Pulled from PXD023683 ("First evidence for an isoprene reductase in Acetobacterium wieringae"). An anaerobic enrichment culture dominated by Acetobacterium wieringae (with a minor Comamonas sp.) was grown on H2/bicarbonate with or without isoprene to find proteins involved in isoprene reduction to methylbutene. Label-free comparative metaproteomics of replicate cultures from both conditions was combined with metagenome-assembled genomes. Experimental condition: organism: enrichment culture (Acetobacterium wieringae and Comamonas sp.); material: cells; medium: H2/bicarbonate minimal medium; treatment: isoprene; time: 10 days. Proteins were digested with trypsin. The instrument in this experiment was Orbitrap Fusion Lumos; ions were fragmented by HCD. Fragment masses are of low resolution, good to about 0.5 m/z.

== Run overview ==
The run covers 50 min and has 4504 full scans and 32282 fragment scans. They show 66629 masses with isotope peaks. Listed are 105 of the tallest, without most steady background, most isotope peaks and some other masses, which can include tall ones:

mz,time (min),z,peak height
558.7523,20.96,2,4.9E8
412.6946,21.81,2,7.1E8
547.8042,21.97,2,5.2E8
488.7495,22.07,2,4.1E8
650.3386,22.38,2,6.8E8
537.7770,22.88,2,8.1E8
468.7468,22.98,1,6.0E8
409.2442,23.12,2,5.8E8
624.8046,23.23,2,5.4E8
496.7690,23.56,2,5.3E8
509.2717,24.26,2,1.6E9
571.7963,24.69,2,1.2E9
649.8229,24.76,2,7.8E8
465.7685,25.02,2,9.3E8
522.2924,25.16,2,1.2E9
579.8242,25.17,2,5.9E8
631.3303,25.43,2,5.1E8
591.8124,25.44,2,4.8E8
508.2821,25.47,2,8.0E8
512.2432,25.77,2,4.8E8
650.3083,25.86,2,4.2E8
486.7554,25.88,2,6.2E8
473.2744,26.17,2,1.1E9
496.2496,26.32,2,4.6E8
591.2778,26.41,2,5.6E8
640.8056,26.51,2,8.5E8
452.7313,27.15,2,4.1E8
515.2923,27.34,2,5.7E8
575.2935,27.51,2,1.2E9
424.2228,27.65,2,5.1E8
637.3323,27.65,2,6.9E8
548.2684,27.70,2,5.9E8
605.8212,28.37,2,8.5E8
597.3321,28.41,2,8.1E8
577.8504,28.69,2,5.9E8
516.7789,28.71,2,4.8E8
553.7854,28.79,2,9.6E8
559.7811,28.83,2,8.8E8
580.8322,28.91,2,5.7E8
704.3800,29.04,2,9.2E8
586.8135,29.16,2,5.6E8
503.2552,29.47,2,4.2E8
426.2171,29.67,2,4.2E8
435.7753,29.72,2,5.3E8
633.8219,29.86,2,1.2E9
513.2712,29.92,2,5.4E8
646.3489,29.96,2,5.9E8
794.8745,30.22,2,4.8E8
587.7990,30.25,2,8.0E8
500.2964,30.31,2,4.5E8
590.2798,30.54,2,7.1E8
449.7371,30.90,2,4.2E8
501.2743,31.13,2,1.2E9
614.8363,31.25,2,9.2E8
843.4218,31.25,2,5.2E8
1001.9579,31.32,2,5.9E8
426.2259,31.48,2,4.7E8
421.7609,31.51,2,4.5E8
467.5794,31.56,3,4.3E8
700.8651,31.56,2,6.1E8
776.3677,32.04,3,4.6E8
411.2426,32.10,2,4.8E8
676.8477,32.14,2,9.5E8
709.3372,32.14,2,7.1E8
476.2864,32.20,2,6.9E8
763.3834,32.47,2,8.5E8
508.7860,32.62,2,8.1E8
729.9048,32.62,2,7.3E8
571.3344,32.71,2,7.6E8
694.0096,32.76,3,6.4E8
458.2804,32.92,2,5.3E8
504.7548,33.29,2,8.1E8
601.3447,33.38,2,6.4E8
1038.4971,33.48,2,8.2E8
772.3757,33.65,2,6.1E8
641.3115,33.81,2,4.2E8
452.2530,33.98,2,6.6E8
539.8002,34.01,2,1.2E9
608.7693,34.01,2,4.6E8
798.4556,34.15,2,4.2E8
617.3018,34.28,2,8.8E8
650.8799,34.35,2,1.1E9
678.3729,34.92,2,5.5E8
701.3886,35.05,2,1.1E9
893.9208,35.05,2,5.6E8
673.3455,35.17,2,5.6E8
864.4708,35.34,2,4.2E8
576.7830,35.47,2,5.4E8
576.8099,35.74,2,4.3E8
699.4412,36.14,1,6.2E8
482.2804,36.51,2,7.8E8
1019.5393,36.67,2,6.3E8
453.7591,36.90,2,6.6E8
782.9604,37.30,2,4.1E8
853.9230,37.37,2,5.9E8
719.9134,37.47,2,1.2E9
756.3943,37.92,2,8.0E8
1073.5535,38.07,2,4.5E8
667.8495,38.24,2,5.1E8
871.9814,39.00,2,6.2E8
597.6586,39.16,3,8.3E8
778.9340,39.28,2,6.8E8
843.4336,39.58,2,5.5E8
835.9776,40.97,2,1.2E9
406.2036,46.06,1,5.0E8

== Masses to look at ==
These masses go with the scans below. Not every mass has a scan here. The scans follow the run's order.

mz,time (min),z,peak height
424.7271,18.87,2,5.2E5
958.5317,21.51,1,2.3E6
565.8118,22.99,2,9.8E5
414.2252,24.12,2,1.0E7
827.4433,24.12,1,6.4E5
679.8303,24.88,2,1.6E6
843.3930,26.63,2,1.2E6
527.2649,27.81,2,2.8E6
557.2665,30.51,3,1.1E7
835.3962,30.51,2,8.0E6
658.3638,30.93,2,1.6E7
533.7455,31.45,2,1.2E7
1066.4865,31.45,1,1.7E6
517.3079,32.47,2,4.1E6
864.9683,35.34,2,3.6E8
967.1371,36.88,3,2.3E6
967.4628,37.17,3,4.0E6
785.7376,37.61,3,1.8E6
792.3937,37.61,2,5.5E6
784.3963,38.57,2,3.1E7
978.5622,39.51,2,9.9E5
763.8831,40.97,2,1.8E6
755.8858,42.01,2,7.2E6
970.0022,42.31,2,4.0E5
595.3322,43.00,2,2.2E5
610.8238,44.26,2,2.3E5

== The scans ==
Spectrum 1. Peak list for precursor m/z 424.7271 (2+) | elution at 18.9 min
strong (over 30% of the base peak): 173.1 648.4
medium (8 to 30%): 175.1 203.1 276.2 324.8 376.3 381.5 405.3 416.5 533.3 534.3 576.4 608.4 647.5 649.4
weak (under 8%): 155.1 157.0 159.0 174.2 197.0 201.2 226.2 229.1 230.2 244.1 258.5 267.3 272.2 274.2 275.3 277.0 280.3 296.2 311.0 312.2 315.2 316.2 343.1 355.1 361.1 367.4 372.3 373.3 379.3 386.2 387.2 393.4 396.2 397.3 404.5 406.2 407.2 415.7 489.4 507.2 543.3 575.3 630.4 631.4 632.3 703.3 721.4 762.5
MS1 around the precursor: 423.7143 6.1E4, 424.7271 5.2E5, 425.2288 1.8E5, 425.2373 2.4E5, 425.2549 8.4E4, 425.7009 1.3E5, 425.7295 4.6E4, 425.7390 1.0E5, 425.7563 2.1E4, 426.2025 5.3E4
Peak annotations: {"y1": 175.1, "y2": 276.2, "y3": 405.3, "y4": 533.3, "y5": 648.4, "y5^2": 324.8, "y6^2": 381.5, "b2": 201.2, "y3-H2O": 387.2, "y5-H2O": 630.4, "y5-NH3": 631.4, "a2": 173.1, "parent-NH3^2": 416.5, "y3 isotope": 406.2, "y4 isotope": 534.3, "y5 isotope": 649.4}
What it could be:
  SIDKETR (secure)

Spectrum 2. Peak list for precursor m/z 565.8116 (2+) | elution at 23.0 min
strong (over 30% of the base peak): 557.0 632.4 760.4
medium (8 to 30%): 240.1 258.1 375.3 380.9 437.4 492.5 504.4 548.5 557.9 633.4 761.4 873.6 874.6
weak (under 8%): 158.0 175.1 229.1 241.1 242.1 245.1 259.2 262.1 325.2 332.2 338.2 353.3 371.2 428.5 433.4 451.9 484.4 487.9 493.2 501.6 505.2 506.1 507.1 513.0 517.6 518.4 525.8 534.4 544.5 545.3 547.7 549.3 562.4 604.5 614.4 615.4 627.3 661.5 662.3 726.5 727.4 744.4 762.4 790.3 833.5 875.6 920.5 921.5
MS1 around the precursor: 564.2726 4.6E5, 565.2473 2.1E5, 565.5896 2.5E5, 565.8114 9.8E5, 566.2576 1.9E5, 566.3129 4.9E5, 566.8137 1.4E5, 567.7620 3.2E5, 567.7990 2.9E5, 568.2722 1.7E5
Peak annotations: {"y1": 175.1, "y2": 262.1, "y3": 375.3, "y4": 504.4, "y5": 632.4, "y6": 760.4, "y6^2": 380.9, "y7": 873.6, "y7^2": 437.4, "b2": 258.1, "b3": 371.2, "b5": 627.3, "y2-NH3": 245.1, "y5-H2O": 614.4, "y5-NH3": 615.4, "y8-H2O^2": 492.5, "b2-H2O": 240.1, "parent-H2O^2": 557.0, "y4 isotope": 505.2, "y5 isotope": 633.4, "y6 isotope": 761.4, "y7 isotope": 874.6}
What it could be:
  EQIKQEISR (secure)

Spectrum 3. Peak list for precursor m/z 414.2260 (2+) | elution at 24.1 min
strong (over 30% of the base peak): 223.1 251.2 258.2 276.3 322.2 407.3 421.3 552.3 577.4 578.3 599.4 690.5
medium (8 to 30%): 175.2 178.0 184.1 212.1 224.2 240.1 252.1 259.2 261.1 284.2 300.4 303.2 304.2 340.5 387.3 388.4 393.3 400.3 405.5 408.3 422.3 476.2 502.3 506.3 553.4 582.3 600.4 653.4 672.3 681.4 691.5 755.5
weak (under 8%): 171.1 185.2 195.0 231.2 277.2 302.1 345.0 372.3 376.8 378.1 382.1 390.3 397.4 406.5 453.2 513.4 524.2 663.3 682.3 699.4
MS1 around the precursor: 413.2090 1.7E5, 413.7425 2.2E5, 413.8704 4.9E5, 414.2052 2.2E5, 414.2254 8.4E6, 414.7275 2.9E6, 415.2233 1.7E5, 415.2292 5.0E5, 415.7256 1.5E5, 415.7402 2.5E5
Peak annotations: {"y2": 276.3, "y3": 407.3, "y4": 506.3, "y5": 577.4, "y6": 690.5, "b2": 251.2, "b3": 322.2, "b4": 421.3, "b5": 552.3, "b6": 681.4, "y3-NH3": 390.3, "b3-H2O": 304.2, "a2": 223.1, "a6": 653.4, "parent-H2O^2": 405.5, "y3 isotope": 408.3, "b4 isotope": 422.3, "y5 isotope": 578.3, "y6 isotope": 691.5}
What it could be:
  HLAVMEK (secure)

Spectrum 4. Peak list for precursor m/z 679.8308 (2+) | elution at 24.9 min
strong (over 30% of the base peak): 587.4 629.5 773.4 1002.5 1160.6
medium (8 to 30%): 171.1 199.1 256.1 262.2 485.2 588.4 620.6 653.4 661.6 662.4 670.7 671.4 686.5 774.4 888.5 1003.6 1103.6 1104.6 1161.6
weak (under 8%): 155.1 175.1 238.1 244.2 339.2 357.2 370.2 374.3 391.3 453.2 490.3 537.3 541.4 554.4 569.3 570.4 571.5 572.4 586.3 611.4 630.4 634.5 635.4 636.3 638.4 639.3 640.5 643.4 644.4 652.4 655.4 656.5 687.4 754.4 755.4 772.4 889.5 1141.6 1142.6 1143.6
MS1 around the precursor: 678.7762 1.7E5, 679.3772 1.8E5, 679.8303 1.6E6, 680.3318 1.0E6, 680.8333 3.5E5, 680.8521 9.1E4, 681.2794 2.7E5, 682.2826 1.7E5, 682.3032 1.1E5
Peak annotations: {"y1": 175.1, "y2": 262.2, "y3": 391.3, "y4": 490.3, "y5": 587.4, "y6": 686.5, "y7": 773.4, "y8": 888.5, "y9": 1002.5, "y10": 1103.6, "y11": 1160.6, "y12^2": 629.5, "b2": 199.1, "b3": 256.1, "b4": 357.2, "b6": 586.3, "b8": 772.4, "y2-H2O": 244.2, "y3-NH3": 374.3, "y5-NH3": 570.4, "y11-H2O": 1142.6, "y12-H2O^2": 620.6, "b3-H2O": 238.1, "b4-H2O": 339.2, "b5-H2O": 453.2, "b7-H2O": 655.4, "b8-H2O": 754.4, "a2": 171.1, "parent-H2O^2": 670.7, "y5 isotope": 588.4, "y6 isotope": 687.4, "y7 isotope": 774.4, "y8 isotope": 889.5, "y9 isotope": 1003.6, "y10 isotope": 1104.6, "y11 isotope": 1161.6}
What it could be:
  TPGTNDSVPVESR (secure)

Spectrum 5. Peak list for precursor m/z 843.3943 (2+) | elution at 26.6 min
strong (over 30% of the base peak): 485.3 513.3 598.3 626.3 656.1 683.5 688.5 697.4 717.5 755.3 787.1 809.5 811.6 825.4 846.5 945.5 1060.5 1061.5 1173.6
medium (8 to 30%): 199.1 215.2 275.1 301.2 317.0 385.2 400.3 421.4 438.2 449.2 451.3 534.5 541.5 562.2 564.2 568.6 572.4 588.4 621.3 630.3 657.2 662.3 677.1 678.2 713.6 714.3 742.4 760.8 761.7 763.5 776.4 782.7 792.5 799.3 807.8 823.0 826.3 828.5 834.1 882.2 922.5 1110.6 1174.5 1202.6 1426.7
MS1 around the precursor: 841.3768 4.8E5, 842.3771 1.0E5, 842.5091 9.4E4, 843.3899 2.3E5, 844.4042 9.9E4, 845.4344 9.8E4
Peak annotations: {"y3": 275.1, "y7": 588.4, "y8": 717.5, "y9": 846.5, "y10": 945.5, "y11": 1060.5, "y12": 1173.6, "y13^2": 656.1, "y15^2": 787.1, "b4": 513.3, "b5": 626.3, "y5-NH3": 400.3, "a4 or b8^2": 485.3, "y11 isotope": 1061.5, "y12 isotope": 1174.5}
What it could be:
  LDM[Oxidation]HLDVEEGNAAGAK (secure)

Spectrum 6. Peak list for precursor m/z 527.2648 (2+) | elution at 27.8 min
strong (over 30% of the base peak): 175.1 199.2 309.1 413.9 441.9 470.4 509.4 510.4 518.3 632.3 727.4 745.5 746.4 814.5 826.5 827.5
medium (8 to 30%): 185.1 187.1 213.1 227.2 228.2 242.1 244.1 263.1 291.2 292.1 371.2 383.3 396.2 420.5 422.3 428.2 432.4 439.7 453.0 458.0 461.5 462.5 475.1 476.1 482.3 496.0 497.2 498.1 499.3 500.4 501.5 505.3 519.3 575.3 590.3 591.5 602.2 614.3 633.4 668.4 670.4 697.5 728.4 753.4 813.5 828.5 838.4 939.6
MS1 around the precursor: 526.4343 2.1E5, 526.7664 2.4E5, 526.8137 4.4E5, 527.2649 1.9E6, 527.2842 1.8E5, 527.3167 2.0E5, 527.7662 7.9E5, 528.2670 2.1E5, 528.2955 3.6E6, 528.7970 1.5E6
Peak annotations: {"y1": 175.1, "y4": 575.3, "y5": 632.3, "y6": 745.5, "y7^2": 441.9, "y8": 939.6, "y8^2": 470.4, "b3": 309.1, "b4": 422.3, "y5-H2O": 614.3, "b3-H2O": 291.2, "b3-NH3": 292.1, "parent-H2O^2": 518.3, "y5 isotope": 633.4, "y6 isotope": 746.4}
What it could be:
  NGHLGVWDR (secure)

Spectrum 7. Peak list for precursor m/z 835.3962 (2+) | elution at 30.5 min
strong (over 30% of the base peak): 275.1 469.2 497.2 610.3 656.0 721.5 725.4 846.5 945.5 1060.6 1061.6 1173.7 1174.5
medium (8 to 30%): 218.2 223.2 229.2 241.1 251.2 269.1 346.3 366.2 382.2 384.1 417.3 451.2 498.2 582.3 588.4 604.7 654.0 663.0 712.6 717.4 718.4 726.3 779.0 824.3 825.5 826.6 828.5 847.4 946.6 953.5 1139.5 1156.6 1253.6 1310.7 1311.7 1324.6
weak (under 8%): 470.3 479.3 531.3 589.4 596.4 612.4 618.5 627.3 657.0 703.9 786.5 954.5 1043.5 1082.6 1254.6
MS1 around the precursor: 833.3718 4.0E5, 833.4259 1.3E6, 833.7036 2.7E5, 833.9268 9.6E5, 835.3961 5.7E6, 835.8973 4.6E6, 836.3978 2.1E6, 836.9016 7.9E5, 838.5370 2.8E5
Against scan 5, this peptide measures about 16.00 Da lighter. Recurring here: scan 5's y3, y7, y8, y9, y10, y11, y12 and y13^2. Shifted by that mass, divided by the ion's charge: scan 5's b4 to 497.2, b5 to 610.3, y15^2 to 779.0.
Peak annotations: {"y2": 218.2, "y3": 275.1, "y4": 346.3, "y5": 417.3, "y6": 531.3, "y7": 588.4, "y8": 717.4, "y9": 846.5, "y10": 945.5, "y11": 1060.6, "y12": 1173.7, "y13": 1310.7, "y13^2": 656.0, "y14^2": 721.5, "y15^2": 779.0, "b2": 229.2, "b4": 497.2, "b5": 610.3, "b6": 725.4, "b7": 824.3, "b8": 953.5, "b9": 1082.6, "b10": 1139.5, "b11": 1253.6, "b11^2": 627.3, "b12": 1324.6, "b12^2": 663.0, "y9-H2O": 828.5, "y11-NH3": 1043.5, "y12-NH3": 1156.6, "b4-H2O": 479.3, "a4": 469.2, "a5": 582.3, "parent-H2O^2": 826.6, "b4 isotope": 498.2, "y7 isotope": 589.4, "y8 isotope": 718.4, "b6 isotope": 726.3, "b7 isotope": 825.5, "y9 isotope": 847.4, "y10 isotope": 946.6, "b8 isotope": 954.5, "y11 isotope": 1061.6, "y12 isotope": 1174.5, "b11 isotope": 1254.6, "y13 isotope": 1311.7}
What it could be:
  LDMHLDVEEGNAAGAK (secure)

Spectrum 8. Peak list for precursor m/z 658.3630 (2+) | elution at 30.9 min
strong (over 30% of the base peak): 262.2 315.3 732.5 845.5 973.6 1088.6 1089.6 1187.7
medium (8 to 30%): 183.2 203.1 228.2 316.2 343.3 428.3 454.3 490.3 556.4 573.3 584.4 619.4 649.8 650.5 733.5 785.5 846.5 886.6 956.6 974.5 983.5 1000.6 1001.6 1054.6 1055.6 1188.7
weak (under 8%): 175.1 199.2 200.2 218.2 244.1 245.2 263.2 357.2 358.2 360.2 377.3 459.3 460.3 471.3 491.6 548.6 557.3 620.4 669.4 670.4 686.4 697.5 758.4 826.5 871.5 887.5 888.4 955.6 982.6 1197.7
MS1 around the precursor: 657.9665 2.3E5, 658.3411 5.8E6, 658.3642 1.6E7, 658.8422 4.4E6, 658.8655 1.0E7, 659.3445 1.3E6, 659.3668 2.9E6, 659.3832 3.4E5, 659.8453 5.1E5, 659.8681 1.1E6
Peak annotations: {"y1": 175.1, "y2": 262.2, "y3": 377.3, "y4": 490.3, "y5": 619.4, "y6": 732.5, "y7": 845.5, "y8": 973.6, "y9": 1088.6, "y10": 1187.7, "b2": 228.2, "b3": 343.3, "b4": 471.3, "b5": 584.4, "b6": 697.5, "b7": 826.5, "b9": 1054.6, "y2-H2O": 244.1, "y3-NH3": 360.2, "y8-H2O": 955.6, "y8-NH3": 956.6, "b4-NH3": 454.3, "a2": 200.2, "a3": 315.3, "a5": 556.4, "a6": 669.4, "y5 isotope": 620.4, "y6 isotope": 733.5, "y7 isotope": 846.5, "y8 isotope": 974.5, "b9 isotope": 1055.6, "y9 isotope": 1089.6, "y10 isotope": 1188.7}
What it could be:
  KVDQILELDSR (secure)

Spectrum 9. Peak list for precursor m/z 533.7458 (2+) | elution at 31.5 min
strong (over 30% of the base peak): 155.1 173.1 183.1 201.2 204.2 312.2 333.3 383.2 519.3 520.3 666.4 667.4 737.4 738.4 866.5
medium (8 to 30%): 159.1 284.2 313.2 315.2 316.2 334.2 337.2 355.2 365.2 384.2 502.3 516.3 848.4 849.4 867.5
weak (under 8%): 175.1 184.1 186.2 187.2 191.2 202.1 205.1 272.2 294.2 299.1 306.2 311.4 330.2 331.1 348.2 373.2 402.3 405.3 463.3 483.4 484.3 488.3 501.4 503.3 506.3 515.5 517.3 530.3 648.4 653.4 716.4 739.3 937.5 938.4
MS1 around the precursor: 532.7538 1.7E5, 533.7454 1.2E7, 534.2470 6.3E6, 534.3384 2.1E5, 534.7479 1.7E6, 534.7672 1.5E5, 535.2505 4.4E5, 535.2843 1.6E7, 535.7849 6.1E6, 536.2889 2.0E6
Peak annotations: {"y2": 204.2, "y3": 333.3, "y4": 519.3, "y5": 666.4, "y6": 737.4, "y7": 866.5, "y8": 937.5, "b2": 201.2, "b3": 330.2, "y2-H2O": 186.2, "y3-H2O": 315.2, "y4-NH3": 502.3, "y5-H2O": 648.4, "y7-H2O": 848.4, "b2-H2O": 183.1, "b3-H2O": 312.2, "b4-H2O": 383.2, "b5-H2O": 530.3, "b6-H2O": 716.4, "a2": 173.1, "a4": 373.2, "imm. W": 159.1, "b4-H2O isotope": 384.2, "y4-NH3 isotope": 503.3, "y4 isotope": 520.3, "y5 isotope": 667.4, "y6 isotope": 738.4, "y7 isotope": 867.5}
What it could be:
  EAEAFWEGK (secure)

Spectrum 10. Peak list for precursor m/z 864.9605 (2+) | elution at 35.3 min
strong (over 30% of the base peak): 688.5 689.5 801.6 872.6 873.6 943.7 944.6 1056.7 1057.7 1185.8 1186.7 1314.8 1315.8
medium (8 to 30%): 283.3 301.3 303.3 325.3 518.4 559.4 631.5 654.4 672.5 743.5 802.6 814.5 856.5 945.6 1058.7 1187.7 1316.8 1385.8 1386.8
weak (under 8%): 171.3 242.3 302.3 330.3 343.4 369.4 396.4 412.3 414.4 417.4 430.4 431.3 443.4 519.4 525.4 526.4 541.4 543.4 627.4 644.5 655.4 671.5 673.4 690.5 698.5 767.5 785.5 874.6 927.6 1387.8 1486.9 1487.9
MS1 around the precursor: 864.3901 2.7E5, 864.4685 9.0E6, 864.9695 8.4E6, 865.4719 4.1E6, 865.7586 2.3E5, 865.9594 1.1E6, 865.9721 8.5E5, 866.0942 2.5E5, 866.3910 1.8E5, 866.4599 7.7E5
Peak annotations: none made
What it could be: unidentified

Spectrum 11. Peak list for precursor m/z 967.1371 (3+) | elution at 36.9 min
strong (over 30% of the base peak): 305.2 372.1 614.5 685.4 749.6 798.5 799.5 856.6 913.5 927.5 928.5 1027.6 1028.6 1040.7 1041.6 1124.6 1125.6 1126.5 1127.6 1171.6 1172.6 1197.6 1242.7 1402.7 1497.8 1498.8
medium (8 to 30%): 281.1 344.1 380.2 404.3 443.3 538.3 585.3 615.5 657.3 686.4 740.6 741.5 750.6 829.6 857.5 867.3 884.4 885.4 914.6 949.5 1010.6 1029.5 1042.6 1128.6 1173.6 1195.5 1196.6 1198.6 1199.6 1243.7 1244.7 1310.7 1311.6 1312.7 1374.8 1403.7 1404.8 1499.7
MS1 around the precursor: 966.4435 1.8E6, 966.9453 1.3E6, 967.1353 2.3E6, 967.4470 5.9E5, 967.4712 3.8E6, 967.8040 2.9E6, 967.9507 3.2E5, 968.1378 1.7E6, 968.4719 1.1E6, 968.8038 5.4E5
Peak annotations: {"y3": 305.2, "y4": 404.3, "y6": 614.5, "y7^2": 372.1, "y8": 799.5, "y9": 856.6, "y10": 913.5, "y11": 1027.6, "y12": 1126.5, "y16": 1497.8, "y16^2": 749.6, "y17^2": 829.6, "b5": 538.3, "b6": 685.4, "b7": 798.5, "b8": 927.5, "b9": 1040.7, "b10": 1171.6, "b11": 1242.7, "b12": 1402.7, "y11-NH3": 1010.6, "y16-H2O^2": 740.6, "a6": 657.3, "y6 isotope": 615.5, "b6 isotope": 686.4, "y9 isotope": 857.5, "y10 isotope": 914.6, "b8 isotope": 928.5, "y11 isotope": 1028.6, "b9 isotope": 1041.6, "b10 isotope": 1172.6, "b11 isotope": 1243.7, "b12 isotope": 1403.7, "y16 isotope": 1498.8}
What it could be:
  LADTHFIELMAC[Carbamidomethyl]PGGC[Carbamidomethyl]VNGGGQPIVSAK (secure)

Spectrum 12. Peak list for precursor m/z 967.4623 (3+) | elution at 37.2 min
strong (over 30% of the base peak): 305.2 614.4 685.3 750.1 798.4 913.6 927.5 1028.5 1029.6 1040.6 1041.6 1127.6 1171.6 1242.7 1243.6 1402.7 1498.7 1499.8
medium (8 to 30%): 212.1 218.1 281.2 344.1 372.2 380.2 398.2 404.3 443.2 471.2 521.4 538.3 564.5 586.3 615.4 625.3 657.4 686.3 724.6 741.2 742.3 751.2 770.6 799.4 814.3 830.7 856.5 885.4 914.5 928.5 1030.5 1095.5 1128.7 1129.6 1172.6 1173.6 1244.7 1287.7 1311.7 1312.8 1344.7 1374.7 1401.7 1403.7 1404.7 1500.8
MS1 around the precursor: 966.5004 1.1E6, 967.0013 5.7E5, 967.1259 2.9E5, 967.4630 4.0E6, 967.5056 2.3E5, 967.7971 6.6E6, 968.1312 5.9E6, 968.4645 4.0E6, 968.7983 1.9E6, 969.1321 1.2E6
Relative to scan 11, this peptide measures about 0.98 Da heavier. Recurring here: that scan's b10, b11, b12, y3, y4, y6, y9 and y10.
Peak annotations: {"y2": 218.1, "y3": 305.2, "y4": 404.3, "y6": 614.4, "y9": 856.5, "y10": 913.6, "y11": 1028.5, "y12": 1127.6, "y12^2": 564.5, "y13": 1287.7, "y14": 1344.7, "y15": 1401.7, "y16": 1498.7, "y16^2": 750.1, "b5": 538.3, "b6": 685.3, "b7": 798.4, "b8": 927.5, "b9": 1040.6, "b10": 1171.6, "b10^2": 586.3, "b11": 1242.7, "b12": 1402.7, "y7-H2O": 724.6, "a6": 657.4, "a12": 1374.7, "y6 isotope": 615.4, "b6 isotope": 686.3, "y10 isotope": 914.5, "b8 isotope": 928.5, "y11 isotope": 1029.6, "b9 isotope": 1041.6, "y12 isotope": 1128.7, "b10 isotope": 1172.6, "b11 isotope": 1243.6, "b12 isotope": 1403.7}
What it could be:
  LADTHFIELMAC[Carbamidomethyl]PGGC[Carbamidomethyl]VN[Deamidated]GGGQPIVSAK (secure)

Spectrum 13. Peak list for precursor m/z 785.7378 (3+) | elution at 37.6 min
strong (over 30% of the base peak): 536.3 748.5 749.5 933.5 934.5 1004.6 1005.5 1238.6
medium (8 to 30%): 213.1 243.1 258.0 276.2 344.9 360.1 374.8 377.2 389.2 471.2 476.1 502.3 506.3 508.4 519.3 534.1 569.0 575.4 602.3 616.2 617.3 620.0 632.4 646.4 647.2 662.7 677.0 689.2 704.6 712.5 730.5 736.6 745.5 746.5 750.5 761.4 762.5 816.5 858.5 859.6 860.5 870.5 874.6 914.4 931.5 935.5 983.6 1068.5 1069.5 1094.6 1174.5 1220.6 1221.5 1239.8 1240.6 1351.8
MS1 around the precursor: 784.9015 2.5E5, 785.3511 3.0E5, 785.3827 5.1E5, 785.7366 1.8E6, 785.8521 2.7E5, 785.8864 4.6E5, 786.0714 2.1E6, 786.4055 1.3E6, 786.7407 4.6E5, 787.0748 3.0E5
Peak annotations: {"y2": 276.2, "y3": 389.2, "y4": 536.3, "y6": 748.5, "y6^2": 374.8, "y8": 933.5, "y9": 1004.6, "y11": 1174.5, "b5": 519.3, "b6": 632.4, "b7": 745.5, "b8": 816.5, "b9": 931.5, "b10": 1094.6, "b12": 1238.6, "b12^2": 620.0, "b13": 1351.8, "y7-H2O": 858.5, "b5-NH3": 502.3, "b7 isotope": 746.5, "y6 isotope": 749.5, "y8 isotope": 934.5, "y9 isotope": 1005.5, "b12 isotope": 1239.8}
What it could be:
  GLPNHLIADYSGLAGQPDFLEK (secure)

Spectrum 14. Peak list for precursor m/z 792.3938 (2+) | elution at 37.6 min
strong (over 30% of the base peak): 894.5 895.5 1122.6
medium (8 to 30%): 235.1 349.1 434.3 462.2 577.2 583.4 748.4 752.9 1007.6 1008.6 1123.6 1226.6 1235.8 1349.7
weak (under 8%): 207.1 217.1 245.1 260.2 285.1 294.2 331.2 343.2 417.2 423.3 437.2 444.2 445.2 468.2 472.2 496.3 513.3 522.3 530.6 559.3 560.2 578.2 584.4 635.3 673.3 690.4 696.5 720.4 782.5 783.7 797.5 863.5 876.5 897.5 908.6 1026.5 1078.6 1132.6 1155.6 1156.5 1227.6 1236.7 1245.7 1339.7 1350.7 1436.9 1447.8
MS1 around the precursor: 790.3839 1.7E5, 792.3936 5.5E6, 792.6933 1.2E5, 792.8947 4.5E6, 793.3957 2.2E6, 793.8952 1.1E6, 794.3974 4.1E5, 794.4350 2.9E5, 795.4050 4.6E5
Peak annotations: {"y2": 260.2, "y3": 423.3, "y4": 583.4, "y5": 696.5, "y6": 797.5, "y7": 894.5, "y8": 1007.6, "y9": 1122.6, "y10": 1235.8, "y11": 1349.7, "y12": 1436.9, "b2": 235.1, "b3": 349.1, "b4": 462.2, "b5": 577.2, "b6": 690.4, "y7-H2O": 876.5, "b2-H2O": 217.1, "b3-H2O": 331.2, "b4-H2O": 444.2, "b4-NH3": 445.2, "b5-H2O": 559.3, "b5-NH3": 560.2, "b6-NH3": 673.3, "a2": 207.1, "a4": 434.3, "b5 isotope": 578.2, "y4 isotope": 584.4, "y7 isotope": 895.5, "y8 isotope": 1008.6, "y9 isotope": 1123.6, "y10 isotope": 1236.7, "y11 isotope": 1350.7}
What it could be:
  M[Oxidation]SNIDIPTLC[Carbamidomethyl]YLK (secure)

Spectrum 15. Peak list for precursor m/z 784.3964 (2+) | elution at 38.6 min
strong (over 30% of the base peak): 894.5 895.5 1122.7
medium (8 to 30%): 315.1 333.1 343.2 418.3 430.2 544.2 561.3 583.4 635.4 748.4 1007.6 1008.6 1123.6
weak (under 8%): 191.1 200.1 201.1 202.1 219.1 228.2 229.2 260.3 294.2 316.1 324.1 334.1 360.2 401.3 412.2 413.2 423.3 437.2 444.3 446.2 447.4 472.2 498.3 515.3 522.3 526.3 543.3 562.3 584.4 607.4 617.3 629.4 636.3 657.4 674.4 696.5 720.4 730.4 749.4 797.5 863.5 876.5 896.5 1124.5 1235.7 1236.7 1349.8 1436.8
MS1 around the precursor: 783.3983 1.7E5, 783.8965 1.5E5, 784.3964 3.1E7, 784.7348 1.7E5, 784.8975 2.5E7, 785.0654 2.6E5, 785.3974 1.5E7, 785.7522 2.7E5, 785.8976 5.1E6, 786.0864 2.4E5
Against scan 14, the neutral mass is about 15.99 Da lighter. The peaks in common include that scan's y5, y6, y7, y8, y9, y10, y11 and y12. Moved by the same mass: that scan's b2 to 219.1, b3 to 333.1, b4 to 446.2, b5 to 561.3, b6 to 674.4.
Peak annotations: {"y2": 260.3, "y3": 423.3, "y4": 583.4, "y5": 696.5, "y6": 797.5, "y7": 894.5, "y8": 1007.6, "y9": 1122.7, "y10": 1235.7, "y11": 1349.8, "y12": 1436.8, "b2": 219.1, "b3": 333.1, "b4": 446.2, "b5": 561.3, "b6": 674.4, "y7-H2O": 876.5, "b2-NH3": 202.1, "b3-H2O": 315.1, "b5-H2O": 543.3, "b5-NH3": 544.2, "b6-NH3": 657.4, "a2": 191.1, "a4": 418.3, "b5 isotope": 562.3, "y4 isotope": 584.4, "y7 isotope": 895.5, "y8 isotope": 1008.6, "y9 isotope": 1123.6, "y10 isotope": 1236.7}
What it could be:
  MSNIDIPTLC[Carbamidomethyl]YLK (secure)

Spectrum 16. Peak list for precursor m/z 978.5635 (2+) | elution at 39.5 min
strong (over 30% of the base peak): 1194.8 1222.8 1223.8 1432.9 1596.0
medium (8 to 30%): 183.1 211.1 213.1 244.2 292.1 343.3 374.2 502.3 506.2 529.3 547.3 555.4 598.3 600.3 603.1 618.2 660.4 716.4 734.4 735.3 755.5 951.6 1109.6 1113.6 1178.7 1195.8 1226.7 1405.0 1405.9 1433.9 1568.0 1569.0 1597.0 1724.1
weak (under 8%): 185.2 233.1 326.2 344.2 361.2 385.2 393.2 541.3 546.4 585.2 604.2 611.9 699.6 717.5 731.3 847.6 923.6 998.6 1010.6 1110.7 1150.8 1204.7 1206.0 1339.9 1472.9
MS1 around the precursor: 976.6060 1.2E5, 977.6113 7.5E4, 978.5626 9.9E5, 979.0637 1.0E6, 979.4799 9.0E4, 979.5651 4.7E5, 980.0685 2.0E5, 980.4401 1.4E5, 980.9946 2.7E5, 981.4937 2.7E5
Peak annotations: {"y2": 233.1, "y3": 361.2, "y6": 734.4, "y7": 847.6, "y13": 1472.9, "b2": 213.1, "b4": 385.2, "b7": 755.5, "b9": 951.6, "b11": 1109.6, "b11^2": 555.4, "b12": 1222.8, "b12^2": 611.9, "b13^2": 660.4, "b14": 1432.9, "b15": 1596.0, "b16": 1724.1, "y3-H2O": 343.3, "y4-H2O": 506.2, "y6-H2O": 716.4, "y12-H2O": 1339.9, "b12-H2O": 1204.7, "a2": 185.2, "a9": 923.6, "a15": 1568.0, "y6 isotope": 735.3, "b11 isotope": 1110.7, "b12 isotope": 1223.8, "b14 isotope": 1433.9, "b15 isotope": 1597.0}
What it could be:
  VLATVDRPVGTLPLYQTL (secure)

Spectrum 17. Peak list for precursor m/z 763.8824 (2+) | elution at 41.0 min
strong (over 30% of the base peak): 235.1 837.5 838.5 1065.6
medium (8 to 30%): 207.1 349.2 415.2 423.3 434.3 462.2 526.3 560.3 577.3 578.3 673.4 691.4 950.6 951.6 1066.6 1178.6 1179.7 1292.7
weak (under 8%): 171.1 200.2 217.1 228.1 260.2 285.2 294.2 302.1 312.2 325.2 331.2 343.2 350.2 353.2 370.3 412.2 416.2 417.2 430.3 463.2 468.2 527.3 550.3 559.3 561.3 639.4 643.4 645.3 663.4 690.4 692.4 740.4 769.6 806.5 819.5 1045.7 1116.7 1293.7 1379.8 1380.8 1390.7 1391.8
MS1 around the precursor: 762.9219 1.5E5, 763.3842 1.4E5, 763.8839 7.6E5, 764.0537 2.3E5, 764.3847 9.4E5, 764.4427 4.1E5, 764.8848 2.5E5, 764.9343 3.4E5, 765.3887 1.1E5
Relative to scan 14, the neutral mass is about 57.02 Da lighter. Shared peaks include that scan's b2, b3, b4, b5, b6, y2 and y3. Shifted by that mass: that scan's y4 to 526.3, y5 to 639.4, y6 to 740.4, y7 to 837.5, y8 to 950.6.
Peak annotations: {"y2": 260.2, "y3": 423.3, "y4": 526.3, "y5": 639.4, "y6": 740.4, "y7": 837.5, "y8": 950.6, "y9": 1065.6, "y10": 1178.6, "y11": 1292.7, "y12": 1379.8, "b2": 235.1, "b3": 349.2, "b4": 462.2, "b5": 577.3, "b6": 690.4, "y7-H2O": 819.5, "b2-H2O": 217.1, "b3-H2O": 331.2, "b5-H2O": 559.3, "b5-NH3": 560.3, "b6-NH3": 673.4, "a2": 207.1, "a4": 434.3, "b3 isotope": 350.2, "b4 isotope": 463.2, "y4 isotope": 527.3, "b5-NH3 isotope": 561.3, "y7 isotope": 838.5, "y8 isotope": 951.6, "y9 isotope": 1066.6, "y10 isotope": 1179.7, "y11 isotope": 1293.7}
What it could be:
  M[Oxidation]SNIDIPTLCYLK (secure)

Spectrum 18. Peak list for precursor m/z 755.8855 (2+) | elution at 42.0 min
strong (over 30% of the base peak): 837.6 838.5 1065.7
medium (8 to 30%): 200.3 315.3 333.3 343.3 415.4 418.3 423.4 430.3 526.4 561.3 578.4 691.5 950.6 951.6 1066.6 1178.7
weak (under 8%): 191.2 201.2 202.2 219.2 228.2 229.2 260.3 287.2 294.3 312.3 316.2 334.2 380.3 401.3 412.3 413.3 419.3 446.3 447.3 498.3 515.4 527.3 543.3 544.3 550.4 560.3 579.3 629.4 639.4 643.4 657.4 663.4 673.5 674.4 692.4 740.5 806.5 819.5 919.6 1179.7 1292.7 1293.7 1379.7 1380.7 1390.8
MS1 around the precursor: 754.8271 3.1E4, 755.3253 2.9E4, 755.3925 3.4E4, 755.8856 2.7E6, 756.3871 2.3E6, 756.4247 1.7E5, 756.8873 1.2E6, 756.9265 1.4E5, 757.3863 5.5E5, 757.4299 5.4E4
Compared with scan 15, the neutral mass is about 57.02 Da lighter. The peaks in common include that scan's b2, b3, b4, b5, b6, y2 and y3. Shifted by that mass: scan 15's y4 to 526.4, y5 to 639.4, y6 to 740.5, y7 to 837.6, y8 to 950.6.
Peak annotations: {"y2": 260.3, "y3": 423.4, "y4": 526.4, "y5": 639.4, "y6": 740.5, "y7": 837.6, "y8": 950.6, "y9": 1065.7, "y10": 1178.7, "y11": 1292.7, "y12": 1379.7, "b2": 219.2, "b3": 333.3, "b4": 446.3, "b5": 561.3, "b6": 674.4, "y7-H2O": 819.5, "b3-H2O": 315.3, "b5-H2O": 543.3, "b5-NH3": 544.3, "b6-NH3": 657.4, "a2": 191.2, "a4": 418.3, "y4 isotope": 527.3, "y7 isotope": 838.5, "y8 isotope": 951.6, "y9 isotope": 1066.6, "y10 isotope": 1179.7, "y11 isotope": 1293.7, "y12 isotope": 1380.7}
What it could be:
  MSNIDIPTLCYLK (secure)

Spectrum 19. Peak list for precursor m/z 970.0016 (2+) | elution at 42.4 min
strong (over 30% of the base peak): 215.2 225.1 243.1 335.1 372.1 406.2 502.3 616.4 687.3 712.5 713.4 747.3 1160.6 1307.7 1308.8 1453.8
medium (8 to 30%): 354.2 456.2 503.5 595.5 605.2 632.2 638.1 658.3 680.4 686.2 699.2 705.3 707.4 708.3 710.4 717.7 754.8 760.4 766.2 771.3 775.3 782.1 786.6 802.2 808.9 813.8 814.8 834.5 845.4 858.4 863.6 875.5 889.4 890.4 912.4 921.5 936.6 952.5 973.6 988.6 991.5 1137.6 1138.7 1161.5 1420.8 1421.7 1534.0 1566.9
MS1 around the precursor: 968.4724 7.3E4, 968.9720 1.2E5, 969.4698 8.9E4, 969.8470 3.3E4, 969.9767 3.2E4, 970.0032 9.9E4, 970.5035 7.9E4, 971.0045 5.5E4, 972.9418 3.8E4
Peak annotations: {"y4": 502.3, "y6": 712.5, "y7": 875.5, "y8": 988.6, "y10": 1160.6, "y11": 1307.7, "y12": 1420.8, "b3": 335.1, "b4": 406.2, "y10 isotope": 1161.5, "y11 isotope": 1308.8, "y12 isotope": 1421.7}
What it could be:
  NYGALIFGDIYPLPTER (secure)

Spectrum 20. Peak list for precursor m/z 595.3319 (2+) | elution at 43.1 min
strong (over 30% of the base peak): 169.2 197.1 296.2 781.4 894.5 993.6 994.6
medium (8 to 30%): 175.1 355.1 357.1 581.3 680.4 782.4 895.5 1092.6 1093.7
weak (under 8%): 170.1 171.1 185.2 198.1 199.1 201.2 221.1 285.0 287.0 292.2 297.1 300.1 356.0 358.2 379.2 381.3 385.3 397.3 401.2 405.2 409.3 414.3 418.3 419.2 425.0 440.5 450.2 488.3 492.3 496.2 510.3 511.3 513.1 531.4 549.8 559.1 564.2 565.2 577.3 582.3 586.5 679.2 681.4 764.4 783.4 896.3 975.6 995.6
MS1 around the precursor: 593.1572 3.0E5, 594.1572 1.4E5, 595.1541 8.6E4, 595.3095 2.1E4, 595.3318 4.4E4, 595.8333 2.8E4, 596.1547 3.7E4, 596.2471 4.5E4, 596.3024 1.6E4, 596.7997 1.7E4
Peak annotations: {"y1": 175.1, "y3": 418.3, "y4": 581.3, "y5": 680.4, "y6": 781.4, "y7": 894.5, "y8": 993.6, "y9": 1092.6, "b2": 197.1, "b3": 296.2, "b4": 409.3, "b5": 510.3, "y3-NH3": 401.2, "y4-NH3": 564.2, "y6-NH3": 764.4, "y8-H2O": 975.6, "b5-H2O": 492.3, "a2": 169.2, "a4": 381.3, "y4 isotope": 582.3, "y5 isotope": 681.4, "y6 isotope": 782.4, "y7 isotope": 895.5, "y8 isotope": 994.6, "y9 isotope": 1093.7}
What it could be:
  PVVITVYQDR (secure)

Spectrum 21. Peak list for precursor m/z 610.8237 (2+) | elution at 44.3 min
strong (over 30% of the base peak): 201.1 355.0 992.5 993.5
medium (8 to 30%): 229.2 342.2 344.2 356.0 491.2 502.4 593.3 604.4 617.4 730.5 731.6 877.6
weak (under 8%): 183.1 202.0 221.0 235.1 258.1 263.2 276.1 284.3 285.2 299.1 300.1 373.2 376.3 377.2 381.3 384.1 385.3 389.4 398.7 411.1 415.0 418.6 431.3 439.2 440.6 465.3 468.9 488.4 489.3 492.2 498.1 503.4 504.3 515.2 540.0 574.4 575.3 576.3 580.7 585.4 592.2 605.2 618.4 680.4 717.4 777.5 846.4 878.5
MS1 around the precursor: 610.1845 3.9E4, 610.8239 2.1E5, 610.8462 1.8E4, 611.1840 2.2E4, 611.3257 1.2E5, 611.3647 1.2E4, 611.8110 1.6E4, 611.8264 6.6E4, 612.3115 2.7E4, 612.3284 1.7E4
Peak annotations: {"y2": 276.1, "y3": 389.4, "y4": 502.4, "y5": 617.4, "y6": 730.5, "y7": 877.6, "y8": 992.5, "b2": 229.2, "b3": 344.2, "b4": 491.2, "b5": 604.4, "a2": 201.1, "b4 isotope": 492.2, "y4 isotope": 503.4, "b5 isotope": 605.2, "y5 isotope": 618.4, "y7 isotope": 878.5, "y8 isotope": 993.5}
What it could be:
  DIDFLDLIEK (secure)

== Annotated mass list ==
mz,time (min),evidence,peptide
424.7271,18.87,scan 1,SIDKETR
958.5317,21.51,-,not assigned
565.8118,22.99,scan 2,EQIKQEISR
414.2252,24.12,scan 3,HLAVMEK
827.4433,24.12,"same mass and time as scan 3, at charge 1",HLAVMEK
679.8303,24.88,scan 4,TPGTNDSVPVESR
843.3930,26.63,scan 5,LDM[Oxidation]HLDVEEGNAAGAK
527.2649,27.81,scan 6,NGHLGVWDR
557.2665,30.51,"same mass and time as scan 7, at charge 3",LDMHLDVEEGNAAGAK
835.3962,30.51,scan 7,LDMHLDVEEGNAAGAK
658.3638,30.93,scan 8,KVDQILELDSR
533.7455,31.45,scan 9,EAEAFWEGK
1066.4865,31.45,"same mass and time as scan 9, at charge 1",EAEAFWEGK
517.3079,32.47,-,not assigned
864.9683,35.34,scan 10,not assigned
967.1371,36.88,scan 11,LADTHFIELMAC[Carbamidomethyl]PGGC[Carbamidomethyl]VNGGGQPIVSAK
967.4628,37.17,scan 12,LADTHFIELMAC[Carbamidomethyl]PGGC[Carbamidomethyl]VN[Deamidated]GGGQPIVSAK
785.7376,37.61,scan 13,GLPNHLIADYSGLAGQPDFLEK
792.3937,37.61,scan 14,M[Oxidation]SNIDIPTLC[Carbamidomethyl]YLK
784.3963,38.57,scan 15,MSNIDIPTLC[Carbamidomethyl]YLK
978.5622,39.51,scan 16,VLATVDRPVGTLPLYQTL
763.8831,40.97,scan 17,M[Oxidation]SNIDIPTLCYLK
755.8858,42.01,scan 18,MSNIDIPTLCYLK
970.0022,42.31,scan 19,NYGALIFGDIYPLPTER
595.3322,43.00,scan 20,PVVITVYQDR
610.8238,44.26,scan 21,DIDFLDLIEK